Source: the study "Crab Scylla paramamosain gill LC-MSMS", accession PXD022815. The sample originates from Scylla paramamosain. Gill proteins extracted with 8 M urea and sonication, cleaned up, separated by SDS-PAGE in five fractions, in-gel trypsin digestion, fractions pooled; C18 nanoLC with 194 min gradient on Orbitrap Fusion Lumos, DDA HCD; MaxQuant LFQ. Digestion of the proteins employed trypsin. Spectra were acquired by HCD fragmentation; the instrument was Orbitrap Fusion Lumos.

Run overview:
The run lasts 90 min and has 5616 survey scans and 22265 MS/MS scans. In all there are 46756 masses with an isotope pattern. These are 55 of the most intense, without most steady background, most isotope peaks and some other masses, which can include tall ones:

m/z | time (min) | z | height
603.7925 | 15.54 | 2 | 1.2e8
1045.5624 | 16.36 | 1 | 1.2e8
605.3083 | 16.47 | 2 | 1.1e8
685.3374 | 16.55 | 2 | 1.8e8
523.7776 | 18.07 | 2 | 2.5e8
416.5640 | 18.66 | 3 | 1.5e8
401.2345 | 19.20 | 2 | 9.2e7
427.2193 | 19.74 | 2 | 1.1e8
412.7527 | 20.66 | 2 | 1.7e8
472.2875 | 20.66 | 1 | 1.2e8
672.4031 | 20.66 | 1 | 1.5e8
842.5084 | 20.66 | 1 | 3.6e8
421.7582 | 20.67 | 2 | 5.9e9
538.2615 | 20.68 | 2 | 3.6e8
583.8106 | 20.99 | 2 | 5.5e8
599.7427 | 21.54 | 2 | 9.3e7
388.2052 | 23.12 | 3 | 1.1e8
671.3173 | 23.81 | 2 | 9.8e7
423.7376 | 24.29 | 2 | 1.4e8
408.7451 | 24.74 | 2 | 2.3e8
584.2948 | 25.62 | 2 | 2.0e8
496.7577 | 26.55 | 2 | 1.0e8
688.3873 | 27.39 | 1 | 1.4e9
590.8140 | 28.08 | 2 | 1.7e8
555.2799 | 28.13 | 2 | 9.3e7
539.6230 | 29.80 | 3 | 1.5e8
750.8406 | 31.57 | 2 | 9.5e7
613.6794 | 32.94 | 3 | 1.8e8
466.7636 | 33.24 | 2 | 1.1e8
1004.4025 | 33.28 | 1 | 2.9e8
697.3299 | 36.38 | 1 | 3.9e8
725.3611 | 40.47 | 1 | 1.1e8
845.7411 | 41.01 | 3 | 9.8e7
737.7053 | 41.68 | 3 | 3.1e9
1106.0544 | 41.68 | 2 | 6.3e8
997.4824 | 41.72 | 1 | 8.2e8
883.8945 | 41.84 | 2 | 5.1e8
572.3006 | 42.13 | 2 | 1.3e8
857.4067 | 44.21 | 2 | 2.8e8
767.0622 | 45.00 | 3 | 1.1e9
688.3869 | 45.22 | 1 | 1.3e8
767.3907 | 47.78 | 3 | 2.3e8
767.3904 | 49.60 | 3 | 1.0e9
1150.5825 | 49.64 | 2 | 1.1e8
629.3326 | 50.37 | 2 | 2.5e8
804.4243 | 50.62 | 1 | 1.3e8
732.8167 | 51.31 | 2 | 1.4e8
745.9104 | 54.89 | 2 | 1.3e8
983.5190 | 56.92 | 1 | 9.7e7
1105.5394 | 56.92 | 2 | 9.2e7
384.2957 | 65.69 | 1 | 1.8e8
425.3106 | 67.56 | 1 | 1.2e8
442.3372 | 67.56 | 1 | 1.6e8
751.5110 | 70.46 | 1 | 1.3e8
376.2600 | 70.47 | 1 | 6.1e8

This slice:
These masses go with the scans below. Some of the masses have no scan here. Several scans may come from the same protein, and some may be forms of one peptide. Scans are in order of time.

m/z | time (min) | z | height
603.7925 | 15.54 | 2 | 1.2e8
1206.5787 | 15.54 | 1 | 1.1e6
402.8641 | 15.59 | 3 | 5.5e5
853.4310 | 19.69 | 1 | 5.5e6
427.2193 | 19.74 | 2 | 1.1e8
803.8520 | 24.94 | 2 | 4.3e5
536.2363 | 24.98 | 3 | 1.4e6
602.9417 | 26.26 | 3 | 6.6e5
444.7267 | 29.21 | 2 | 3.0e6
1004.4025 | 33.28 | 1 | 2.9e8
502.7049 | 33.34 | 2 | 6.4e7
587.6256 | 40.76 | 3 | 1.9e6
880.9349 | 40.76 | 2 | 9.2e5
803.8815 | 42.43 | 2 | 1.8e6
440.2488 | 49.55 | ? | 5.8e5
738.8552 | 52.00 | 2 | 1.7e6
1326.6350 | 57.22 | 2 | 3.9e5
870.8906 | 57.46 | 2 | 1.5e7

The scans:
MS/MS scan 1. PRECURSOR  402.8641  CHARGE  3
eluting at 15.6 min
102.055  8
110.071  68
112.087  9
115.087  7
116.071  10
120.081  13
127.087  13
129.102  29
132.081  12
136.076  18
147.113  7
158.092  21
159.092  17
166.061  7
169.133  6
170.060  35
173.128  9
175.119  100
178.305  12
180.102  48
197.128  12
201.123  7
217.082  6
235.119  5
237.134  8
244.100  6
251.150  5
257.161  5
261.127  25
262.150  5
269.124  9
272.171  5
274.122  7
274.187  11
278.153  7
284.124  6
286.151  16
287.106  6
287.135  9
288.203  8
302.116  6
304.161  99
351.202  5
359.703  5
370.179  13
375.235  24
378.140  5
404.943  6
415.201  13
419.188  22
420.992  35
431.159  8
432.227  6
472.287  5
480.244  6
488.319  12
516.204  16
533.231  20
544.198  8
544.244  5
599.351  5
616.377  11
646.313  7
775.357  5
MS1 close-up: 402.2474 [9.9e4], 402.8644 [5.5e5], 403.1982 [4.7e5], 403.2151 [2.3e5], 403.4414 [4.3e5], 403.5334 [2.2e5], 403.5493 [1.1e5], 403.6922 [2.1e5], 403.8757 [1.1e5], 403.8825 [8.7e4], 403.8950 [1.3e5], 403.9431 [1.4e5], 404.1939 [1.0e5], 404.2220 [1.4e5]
Peak annotations:
102.055 → Imm-E
112.087 → Imm-R-17
158.092 → y_1-17
175.119 → y_1
197.128 → b_2-64
261.127 → b_2
286.151 → y_2-18
287.135 → y_2-17
304.161 → y_2
415.201 → b_3-17
419.188 → y_3
432.227 → b_3
516.204 → y_4-17
533.231 → y_4
544.244 → b_4-17
646.313 → y_5
775.357 → y_6
Putative peptide: LM[+15.9949]K[+43.0058]ELNDER
ID confidence: high, 90%
From: Hemocyanin subunit 1 (A0A0U1ZVT9)

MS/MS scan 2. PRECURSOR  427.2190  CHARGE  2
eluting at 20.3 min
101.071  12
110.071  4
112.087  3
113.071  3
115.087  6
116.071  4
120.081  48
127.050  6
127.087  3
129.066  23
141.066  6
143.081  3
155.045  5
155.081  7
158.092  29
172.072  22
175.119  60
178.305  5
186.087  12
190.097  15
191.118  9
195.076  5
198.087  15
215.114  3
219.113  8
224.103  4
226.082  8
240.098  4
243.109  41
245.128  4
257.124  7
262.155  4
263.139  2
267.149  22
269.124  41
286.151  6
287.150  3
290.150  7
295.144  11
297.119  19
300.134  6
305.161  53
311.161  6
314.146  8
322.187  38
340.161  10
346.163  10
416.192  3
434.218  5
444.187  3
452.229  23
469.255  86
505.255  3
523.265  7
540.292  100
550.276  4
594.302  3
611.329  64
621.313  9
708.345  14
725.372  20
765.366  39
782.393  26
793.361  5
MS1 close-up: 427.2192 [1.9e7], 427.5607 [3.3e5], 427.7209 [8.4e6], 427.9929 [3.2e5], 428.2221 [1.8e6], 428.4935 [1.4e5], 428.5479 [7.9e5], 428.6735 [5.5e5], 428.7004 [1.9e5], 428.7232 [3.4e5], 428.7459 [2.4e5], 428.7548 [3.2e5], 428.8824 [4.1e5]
Peak annotations:
101.071 → a_2
112.087 → Imm-R-17
115.087 → internal AA-28
120.081 → Imm-F
129.066 → b_2
143.081 → internal AA
158.092 → y_1-17
172.072 → internal GN
175.119 → y_1
186.087 → internal NA
191.118 → internal AF-28
215.114 → a_3
219.113 → internal AF
226.082 → b_3-17
243.109 → b_3
257.124 → internal NAA
267.149 → internal FF-28
286.151 → a_4
290.150 → internal AAF
295.144 → internal FF
297.119 → b_4-17
305.161 → y_2-17
314.146 → b_4
322.187 → y_2
452.229 → y_3-17
469.255 → y_3
523.265 → y_4-17
540.292 → y_4
594.302 → y_5-17
611.329 → y_5
708.345 → y_6-17
725.372 → y_6
765.366 → y_7-17
782.393 → y_7
Putative peptide: AGNAAFFR
ID confidence: very high, 99%
From: Hemocyanin subunit 1 (A0A0U1ZVT9)

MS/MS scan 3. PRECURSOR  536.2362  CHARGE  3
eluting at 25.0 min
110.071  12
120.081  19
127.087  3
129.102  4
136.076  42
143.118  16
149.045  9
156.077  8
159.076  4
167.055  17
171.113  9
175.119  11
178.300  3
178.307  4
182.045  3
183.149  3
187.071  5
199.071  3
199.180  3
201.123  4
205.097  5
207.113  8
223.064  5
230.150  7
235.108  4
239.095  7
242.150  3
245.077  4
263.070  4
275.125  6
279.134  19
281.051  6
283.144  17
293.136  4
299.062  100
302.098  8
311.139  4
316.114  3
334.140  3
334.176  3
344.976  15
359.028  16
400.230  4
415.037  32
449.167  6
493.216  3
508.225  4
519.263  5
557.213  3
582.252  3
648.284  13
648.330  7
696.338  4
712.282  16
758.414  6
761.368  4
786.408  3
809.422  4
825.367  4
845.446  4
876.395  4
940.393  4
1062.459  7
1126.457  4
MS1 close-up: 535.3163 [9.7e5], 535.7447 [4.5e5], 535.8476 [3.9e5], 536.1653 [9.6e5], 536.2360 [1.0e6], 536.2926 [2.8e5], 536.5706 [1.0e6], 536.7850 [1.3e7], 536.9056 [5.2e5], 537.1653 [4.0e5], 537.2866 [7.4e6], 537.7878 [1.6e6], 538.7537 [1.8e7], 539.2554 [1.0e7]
Peak annotations:
110.071 → Imm-H
120.081 → Imm-F
136.076 → Imm-Y
143.118 → a_2
156.077 → y_1
171.113 → b_2
275.125 → y_2-18
293.136 → y_2
302.098 → internal GED
334.140 → internal FGE
334.176 → b_3
449.167 → internal FGED
508.225 → y_4
648.284 → y_6-64
712.282 → y_6
761.368 → y_7-64
825.367 → y_7
876.395 → y_8-64
940.393 → y_8
1062.459 → y_10-64
1126.457 → y_10
Putative peptide: VAYFGEDIGM[+15.9949]NTHH
ID confidence: very high, 98%
From: Hemocyanin subunit 1 (A0A0U1ZVT9)

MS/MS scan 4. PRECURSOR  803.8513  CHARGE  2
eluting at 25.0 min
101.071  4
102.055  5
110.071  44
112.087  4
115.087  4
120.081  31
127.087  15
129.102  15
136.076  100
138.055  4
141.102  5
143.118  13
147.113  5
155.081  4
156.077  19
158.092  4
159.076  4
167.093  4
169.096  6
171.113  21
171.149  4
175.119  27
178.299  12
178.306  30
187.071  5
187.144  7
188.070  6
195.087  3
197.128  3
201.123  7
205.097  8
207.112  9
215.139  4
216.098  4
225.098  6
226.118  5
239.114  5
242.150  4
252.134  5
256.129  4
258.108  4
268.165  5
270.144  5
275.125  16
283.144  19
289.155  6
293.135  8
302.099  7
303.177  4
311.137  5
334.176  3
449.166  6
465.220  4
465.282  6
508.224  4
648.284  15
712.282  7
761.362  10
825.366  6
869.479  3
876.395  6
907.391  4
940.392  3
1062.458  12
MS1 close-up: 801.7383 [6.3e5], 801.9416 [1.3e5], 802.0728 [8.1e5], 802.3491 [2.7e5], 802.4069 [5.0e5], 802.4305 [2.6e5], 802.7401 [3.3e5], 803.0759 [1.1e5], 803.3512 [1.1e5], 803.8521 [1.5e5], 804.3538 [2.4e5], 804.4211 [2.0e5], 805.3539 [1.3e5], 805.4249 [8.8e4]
Same neutral mass as scan 3, in a different charge state and at about the same time. Shared peaks include scan 3's b_2, b_3, y_1, y_2, y_4, y_6, y_7 and y_8.
Peak annotations:
102.055 → Imm-E
110.071 → Imm-H
120.081 → Imm-F
136.076 → Imm-Y
143.118 → a_2
156.077 → y_1
159.076 → internal GE-28
171.113 → b_2
187.071 → internal GE
205.097 → internal FG
216.098 → internal NT
239.114 → internal TH
275.125 → y_2-18
283.144 → internal YF-28
293.135 → y_2
302.099 → internal GED
311.137 → internal YF
334.176 → b_3
449.166 → internal FGED
508.224 → y_4
648.284 → y_6-64
712.282 → y_6
761.362 → y_7-64
825.366 → y_7
876.395 → y_8-64
940.392 → y_8
1062.458 → y_10-64
Putative peptide: VAYFGEDIGM[+15.9949]NTHH
ID confidence: high, 90%
From: Hemocyanin subunit 1 (A0A0U1ZVT9)

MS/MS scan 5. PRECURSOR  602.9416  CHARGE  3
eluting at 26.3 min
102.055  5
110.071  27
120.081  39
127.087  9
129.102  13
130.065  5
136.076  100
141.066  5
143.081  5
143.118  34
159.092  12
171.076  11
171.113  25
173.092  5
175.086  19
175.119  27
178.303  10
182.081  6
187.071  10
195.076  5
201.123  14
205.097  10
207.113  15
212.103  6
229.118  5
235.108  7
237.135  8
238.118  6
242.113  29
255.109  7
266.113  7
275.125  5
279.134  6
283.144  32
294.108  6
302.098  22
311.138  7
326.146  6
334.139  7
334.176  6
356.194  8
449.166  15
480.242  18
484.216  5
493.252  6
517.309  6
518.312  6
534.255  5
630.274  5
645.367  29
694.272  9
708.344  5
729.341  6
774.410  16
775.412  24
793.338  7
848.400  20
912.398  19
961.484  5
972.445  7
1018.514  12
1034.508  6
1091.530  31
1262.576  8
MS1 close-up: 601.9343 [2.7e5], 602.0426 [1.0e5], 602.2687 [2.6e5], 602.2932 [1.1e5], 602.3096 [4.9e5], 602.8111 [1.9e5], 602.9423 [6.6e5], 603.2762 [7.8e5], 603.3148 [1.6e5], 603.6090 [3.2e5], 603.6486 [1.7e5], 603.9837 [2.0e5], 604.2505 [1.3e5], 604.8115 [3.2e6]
Relative to scan 4, the neutral mass is about 200.11 Da heavier. The peaks in common include scan 4's b_2 and b_3. Shifted by that mass: that scan's y_1 to 356.194 (y_3 here), y_2 to 493.252 (y_4 here), y_4 to 708.344 (y_6 here), y_6 to 912.398 (y_8 here).
Peak annotations:
102.055 → y_1-18
110.071 → Imm-H
120.081 → Imm-F
136.076 → Imm-Y
143.118 → a_2
171.113 → b_2
201.123 → y_2-18
302.098 → internal GED
334.139 → internal FGE
334.176 → b_3
356.194 → y_3
449.166 → internal FGED
493.252 → y_4
708.344 → y_6
848.400 → y_8-64
912.398 → y_8
961.484 → y_9-64
1262.576 → y_12-64
Putative peptide: VAYFGEDIGM[+15.9949]NTHHVT
ID confidence: high, 90%
From: Hemocyanin subunit 1 (A0A0U1ZVT9)

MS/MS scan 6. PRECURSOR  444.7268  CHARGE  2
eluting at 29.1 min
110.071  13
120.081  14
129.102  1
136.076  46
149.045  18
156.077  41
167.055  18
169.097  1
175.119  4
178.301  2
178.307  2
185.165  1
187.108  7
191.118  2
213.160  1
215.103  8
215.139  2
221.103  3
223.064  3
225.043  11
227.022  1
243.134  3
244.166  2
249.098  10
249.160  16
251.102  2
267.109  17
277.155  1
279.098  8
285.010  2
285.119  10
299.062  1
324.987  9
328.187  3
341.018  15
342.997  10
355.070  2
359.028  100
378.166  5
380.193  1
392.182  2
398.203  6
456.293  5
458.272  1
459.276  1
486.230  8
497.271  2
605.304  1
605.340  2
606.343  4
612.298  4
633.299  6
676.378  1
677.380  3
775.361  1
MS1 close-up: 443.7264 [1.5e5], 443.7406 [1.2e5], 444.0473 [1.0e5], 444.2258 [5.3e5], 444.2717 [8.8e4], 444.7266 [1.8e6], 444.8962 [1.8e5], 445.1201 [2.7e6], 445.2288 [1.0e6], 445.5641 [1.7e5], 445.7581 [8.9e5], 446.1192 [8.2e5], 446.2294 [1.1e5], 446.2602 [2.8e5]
Peak annotations:
110.071 → Imm-H
136.076 → Imm-Y
156.077 → y_1
249.160 → a_2
267.109 → y_2-18
277.155 → b_2
285.119 → y_2
328.187 → internal DVL
378.166 → internal YDV
380.193 → y_3-18
392.182 → b_3
398.203 → y_3
497.271 → y_4
612.298 → y_5
775.361 → y_6
Putative peptide: LYDVLEH
ID confidence: very high, 99%
From: Hemocyanin subunit 1 (A0A0U1ZVT9)

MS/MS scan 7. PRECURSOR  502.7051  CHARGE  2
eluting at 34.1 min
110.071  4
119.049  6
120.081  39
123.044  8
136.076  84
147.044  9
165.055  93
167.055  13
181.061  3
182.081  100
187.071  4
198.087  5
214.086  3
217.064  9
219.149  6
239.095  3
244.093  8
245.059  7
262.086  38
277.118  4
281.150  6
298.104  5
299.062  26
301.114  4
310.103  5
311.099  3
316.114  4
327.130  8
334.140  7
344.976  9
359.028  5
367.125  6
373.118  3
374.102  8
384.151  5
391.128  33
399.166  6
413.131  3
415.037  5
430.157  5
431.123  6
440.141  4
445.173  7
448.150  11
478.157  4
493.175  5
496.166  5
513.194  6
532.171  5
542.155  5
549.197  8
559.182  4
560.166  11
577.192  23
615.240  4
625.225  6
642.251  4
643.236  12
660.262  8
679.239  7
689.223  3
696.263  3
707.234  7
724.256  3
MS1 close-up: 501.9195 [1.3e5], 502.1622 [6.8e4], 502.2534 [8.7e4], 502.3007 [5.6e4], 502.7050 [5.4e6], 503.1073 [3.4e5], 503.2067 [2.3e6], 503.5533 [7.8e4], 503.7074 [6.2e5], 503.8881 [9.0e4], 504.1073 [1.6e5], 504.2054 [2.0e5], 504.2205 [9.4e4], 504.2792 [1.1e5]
Peak annotations:
120.081 → Imm-F
136.076 → Imm-Y
182.081 → y_1
187.071 → internal EG
198.087 → b_2-64
244.093 → internal NE
245.059 → b_2-17
262.086 → b_2
277.118 → internal EF
281.150 → y_2
298.104 → internal EGE-18
301.114 → internal NEG
316.114 → internal EGE
327.130 → b_3-64
334.140 → internal GEF
373.118 → b_3-18
374.102 → b_3-17
384.151 → b_4-64
391.128 → b_3
430.157 → internal NEGE
431.123 → b_4-17
448.150 → b_4
513.194 → b_5-64
549.197 → a_5
559.182 → b_5-18
560.166 → b_5-17
577.192 → b_5
660.262 → b_6-64
696.263 → a_6
707.234 → b_6-17
724.256 → b_6
Putative peptide: M[+15.9949]NEGEFVY
ID confidence: very high, 99%
From: Hemocyanin subunit 1 (A0A0U1ZVT9)

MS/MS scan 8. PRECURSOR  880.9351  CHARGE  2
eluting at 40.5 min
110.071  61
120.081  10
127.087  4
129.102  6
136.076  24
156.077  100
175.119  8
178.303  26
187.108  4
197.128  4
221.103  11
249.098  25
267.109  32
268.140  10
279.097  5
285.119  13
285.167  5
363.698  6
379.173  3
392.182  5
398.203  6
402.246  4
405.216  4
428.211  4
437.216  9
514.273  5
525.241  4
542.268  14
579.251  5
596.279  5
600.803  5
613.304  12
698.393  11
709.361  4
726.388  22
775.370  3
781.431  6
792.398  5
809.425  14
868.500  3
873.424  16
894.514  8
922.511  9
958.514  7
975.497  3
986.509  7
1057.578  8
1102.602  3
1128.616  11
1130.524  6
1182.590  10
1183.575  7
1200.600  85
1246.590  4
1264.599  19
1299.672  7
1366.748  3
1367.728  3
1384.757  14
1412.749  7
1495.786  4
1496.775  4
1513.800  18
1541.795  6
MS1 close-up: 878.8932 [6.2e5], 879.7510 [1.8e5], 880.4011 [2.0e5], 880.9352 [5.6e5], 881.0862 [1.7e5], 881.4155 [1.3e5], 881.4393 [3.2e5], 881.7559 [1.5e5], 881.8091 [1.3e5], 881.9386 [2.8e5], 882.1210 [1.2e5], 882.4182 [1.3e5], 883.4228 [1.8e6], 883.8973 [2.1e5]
Relative to scan 6, the neutral mass is about 872.42 Da heavier. Shared peaks include that scan's y_1, y_2, y_3 and y_6. Shifted by that mass: that scan's b_3 to 1264.599 (b_10 here).
Peak annotations:
110.071 → Imm-H
136.076 → Imm-Y
156.077 → y_1
267.109 → y_2-18
268.140 → b_2-17
279.097 → internal YD
285.119 → y_2
285.167 → b_2
392.182 → internal LYD
398.203 → y_3
428.211 → b_7-18(2+)
437.216 → b_7(2+)
514.273 → a_4
525.241 → b_4-17
542.268 → b_4
596.279 → b_5-17
613.304 → b_5
698.393 → a_6
709.361 → b_6-17
726.388 → b_6
775.370 → y_6
809.425 → b_7-64
873.424 → b_7
922.511 → b_8-64
958.514 → a_8
986.509 → b_8
1200.600 → b_10-64
1246.590 → b_10-18
1264.599 → b_10
1299.672 → b_11-64
1412.749 → b_12-64
1541.795 → b_13-64
Putative peptide: QRQEALM[+15.9949]LYDVLEH
ID confidence: very high, 99%
From: Hemocyanin subunit 1 (A0A0U1ZVT9)

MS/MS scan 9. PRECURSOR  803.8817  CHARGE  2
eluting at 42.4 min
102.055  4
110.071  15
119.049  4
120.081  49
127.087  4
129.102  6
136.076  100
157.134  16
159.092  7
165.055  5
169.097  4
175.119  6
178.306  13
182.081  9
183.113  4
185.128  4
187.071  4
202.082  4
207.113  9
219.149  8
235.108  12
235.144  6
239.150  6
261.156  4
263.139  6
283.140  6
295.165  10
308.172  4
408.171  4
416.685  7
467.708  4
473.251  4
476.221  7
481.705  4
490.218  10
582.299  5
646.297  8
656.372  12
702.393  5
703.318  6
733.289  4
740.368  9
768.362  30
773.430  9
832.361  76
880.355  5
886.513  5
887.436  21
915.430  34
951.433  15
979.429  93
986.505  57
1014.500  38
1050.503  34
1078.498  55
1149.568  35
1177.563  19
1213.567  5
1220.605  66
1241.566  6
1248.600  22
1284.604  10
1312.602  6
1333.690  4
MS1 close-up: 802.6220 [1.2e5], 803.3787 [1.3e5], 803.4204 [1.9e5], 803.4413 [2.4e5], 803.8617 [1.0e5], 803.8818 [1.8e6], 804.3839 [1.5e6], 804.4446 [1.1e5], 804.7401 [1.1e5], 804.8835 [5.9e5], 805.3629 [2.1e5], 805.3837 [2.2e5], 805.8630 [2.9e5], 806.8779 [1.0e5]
Peak annotations:
102.055 → Imm-E
120.081 → Imm-F
136.076 → Imm-Y
157.134 → internal AI-28
182.081 → y_1
185.128 → internal AI
187.071 → internal EG
207.113 → internal YA-28
235.108 → internal YA
235.144 → internal VY-28
239.150 → b_2-17
263.139 → internal VY
295.165 → y_2
408.171 → b_7-17(2+)
416.685 → b_7(2+)
481.705 → b_8-17(2+)
490.218 → b_8(2+)
582.299 → b_5-64
646.297 → b_5
703.318 → b_6
768.362 → b_7-64
832.361 → b_7
915.430 → b_8-64
951.433 → a_8
979.429 → b_8
1014.500 → b_9-64
1050.503 → a_9
1078.498 → b_9
1177.563 → b_10-64
1213.567 → a_10
1241.566 → b_10
1248.600 → b_11-64
1284.604 → a_11
1312.602 → b_11
Putative peptide: VRM[+15.9949]NEGEFVYAIY
ID confidence: very high, 99%
From: Hemocyanin subunit 1 (A0A0U1ZVT9)

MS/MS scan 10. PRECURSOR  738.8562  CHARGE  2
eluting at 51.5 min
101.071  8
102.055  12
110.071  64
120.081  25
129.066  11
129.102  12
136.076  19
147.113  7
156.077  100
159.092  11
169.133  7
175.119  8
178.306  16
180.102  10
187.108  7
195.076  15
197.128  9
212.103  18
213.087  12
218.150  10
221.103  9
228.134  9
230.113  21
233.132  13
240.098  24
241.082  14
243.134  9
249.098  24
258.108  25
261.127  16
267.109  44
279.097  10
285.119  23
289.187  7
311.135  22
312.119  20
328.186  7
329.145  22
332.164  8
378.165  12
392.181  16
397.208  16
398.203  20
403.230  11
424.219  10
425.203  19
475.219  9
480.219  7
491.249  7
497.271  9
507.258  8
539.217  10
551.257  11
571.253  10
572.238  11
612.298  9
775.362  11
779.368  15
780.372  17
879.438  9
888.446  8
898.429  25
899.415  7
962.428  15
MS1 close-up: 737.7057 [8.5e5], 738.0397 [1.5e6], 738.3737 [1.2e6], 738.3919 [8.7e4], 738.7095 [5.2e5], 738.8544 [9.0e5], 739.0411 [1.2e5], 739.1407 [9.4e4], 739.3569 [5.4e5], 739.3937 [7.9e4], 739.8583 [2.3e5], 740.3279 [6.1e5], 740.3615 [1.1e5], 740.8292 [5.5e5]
Relative to scan 8, this peptide measures about 284.16 Da lighter. Shared peaks include scan 8's y_1, y_2, y_3 and y_6. Shifted by that mass: that scan's b_4 to 258.108 (b_2 here), b_5 to 329.145 (b_3 here).
Peak annotations:
101.071 → a_1
102.055 → Imm-E
110.071 → Imm-H
136.076 → Imm-Y
156.077 → y_1
230.113 → a_2
233.132 → internal LM[+15.9949]-28
240.098 → b_2-18
241.082 → b_2-17
243.134 → internal LE
258.108 → b_2
261.127 → internal LM[+15.9949]
267.109 → y_2-18
279.097 → internal YD
285.119 → y_2
311.135 → b_3-18
312.119 → b_3-17
328.186 → internal DVL
329.145 → b_3
332.164 → internal ALM[+15.9949]
378.165 → internal YDV
392.181 → internal LYD
398.203 → y_3
424.219 → b_4-18
425.203 → b_4-17
491.249 → internal LYDV
497.271 → y_4
539.217 → internal M[+15.9949]LYD
571.253 → b_5-18
572.238 → b_5-17
612.298 → y_5
775.362 → y_6
888.446 → y_7
962.428 → b_8-18
Putative peptide: QEALM[+15.9949]LYDVLEH
ID confidence: very high, 99%
From: Hemocyanin subunit 1 (A0A0U1ZVT9)

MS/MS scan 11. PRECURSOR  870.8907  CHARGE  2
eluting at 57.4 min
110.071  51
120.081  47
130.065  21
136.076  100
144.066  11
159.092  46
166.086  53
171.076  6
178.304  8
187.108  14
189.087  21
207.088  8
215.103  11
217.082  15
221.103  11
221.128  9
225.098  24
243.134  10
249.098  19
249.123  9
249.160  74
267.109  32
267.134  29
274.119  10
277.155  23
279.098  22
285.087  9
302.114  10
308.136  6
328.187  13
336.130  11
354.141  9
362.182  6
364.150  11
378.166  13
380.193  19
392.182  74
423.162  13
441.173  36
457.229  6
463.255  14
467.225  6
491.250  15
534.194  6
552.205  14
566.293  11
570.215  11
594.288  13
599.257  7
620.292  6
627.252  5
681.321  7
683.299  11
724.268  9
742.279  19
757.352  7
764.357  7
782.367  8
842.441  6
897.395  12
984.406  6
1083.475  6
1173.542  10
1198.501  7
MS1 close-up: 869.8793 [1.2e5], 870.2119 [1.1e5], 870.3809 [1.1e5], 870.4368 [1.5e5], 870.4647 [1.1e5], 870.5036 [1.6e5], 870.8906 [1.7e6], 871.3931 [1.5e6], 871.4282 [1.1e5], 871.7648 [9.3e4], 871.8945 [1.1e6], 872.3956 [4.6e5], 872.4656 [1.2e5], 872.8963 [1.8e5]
Peak annotations:
110.071 → Imm-H
120.081 → Imm-F
136.076 → Imm-Y
159.092 → Imm-W
166.086 → y_1
171.076 → internal ST-18
187.108 → internal DV-28
189.087 → internal ST
207.088 → internal HS-18
215.103 → internal DV
217.082 → internal TD
225.098 → internal HS
243.134 → internal LE
249.098 → internal EH-18
249.123 → y_2-18
249.160 → a_2
267.109 → internal EH
267.134 → y_2
274.119 → internal DW-28
277.155 → b_2
279.098 → internal YD
302.114 → internal DW
328.187 → internal DVL
336.130 → internal EHS-18
354.141 → internal EHS
362.182 → internal LEH-18
364.150 → y_3-18
378.166 → internal YDV
380.193 → internal LEH
392.182 → b_3
441.173 → internal HSTD
457.229 → internal DVLE
463.255 → a_4
467.225 → internal LEHS
491.250 → b_4
1173.542 → b_10
Putative peptide: LYDVLEHSTDWDTF
ID confidence: high, 85%
Alternative assignments: other (very low, 15%)
From: Hemocyanin subunit 1 (A0A0U1ZVT9)

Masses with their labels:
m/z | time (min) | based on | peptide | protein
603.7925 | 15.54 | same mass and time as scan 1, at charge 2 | LM[+15.9949]K[+43.0058]ELNDER | Hemocyanin subunit 1 (A0A0U1ZVT9)
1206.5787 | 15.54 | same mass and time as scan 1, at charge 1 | LM[+15.9949]K[+43.0058]ELNDER | Hemocyanin subunit 1 (A0A0U1ZVT9)
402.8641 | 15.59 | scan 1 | LM[+15.9949]K[+43.0058]ELNDER | Hemocyanin subunit 1 (A0A0U1ZVT9)
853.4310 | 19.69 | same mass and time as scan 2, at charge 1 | AGNAAFFR | Hemocyanin subunit 1 (A0A0U1ZVT9)
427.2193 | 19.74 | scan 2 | AGNAAFFR | Hemocyanin subunit 1 (A0A0U1ZVT9)
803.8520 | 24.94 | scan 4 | VAYFGEDIGM[+15.9949]NTHH | Hemocyanin subunit 1 (A0A0U1ZVT9)
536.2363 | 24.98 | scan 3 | VAYFGEDIGM[+15.9949]NTHH | Hemocyanin subunit 1 (A0A0U1ZVT9)
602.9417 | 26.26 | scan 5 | VAYFGEDIGM[+15.9949]NTHHVT | Hemocyanin subunit 1 (A0A0U1ZVT9)
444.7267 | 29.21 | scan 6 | LYDVLEH | Hemocyanin subunit 1 (A0A0U1ZVT9)
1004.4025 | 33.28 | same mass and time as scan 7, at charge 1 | M[+15.9949]NEGEFVY | Hemocyanin subunit 1 (A0A0U1ZVT9)
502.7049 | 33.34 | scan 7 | M[+15.9949]NEGEFVY | Hemocyanin subunit 1 (A0A0U1ZVT9)
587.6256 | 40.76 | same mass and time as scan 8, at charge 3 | QRQEALM[+15.9949]LYDVLEH | Hemocyanin subunit 1 (A0A0U1ZVT9)
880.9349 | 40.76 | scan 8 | QRQEALM[+15.9949]LYDVLEH | Hemocyanin subunit 1 (A0A0U1ZVT9)
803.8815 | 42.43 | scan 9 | VRM[+15.9949]NEGEFVYAIY | Hemocyanin subunit 1 (A0A0U1ZVT9)
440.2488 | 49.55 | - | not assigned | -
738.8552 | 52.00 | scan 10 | QEALM[+15.9949]LYDVLEH | Hemocyanin subunit 1 (A0A0U1ZVT9)
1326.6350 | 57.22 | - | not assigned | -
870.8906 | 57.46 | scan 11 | LYDVLEHSTDWDTF | Hemocyanin subunit 1 (A0A0U1ZVT9)

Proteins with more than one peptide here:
- Scans 1, 2, 3, 4, 5, 6, 7, 8, 9, 10 and 11: 10 peptides of Hemocyanin subunit 1 (A0A0U1ZVT9). These scans cover residues 78-86, 101-142 and 203-218 of its 676 residues.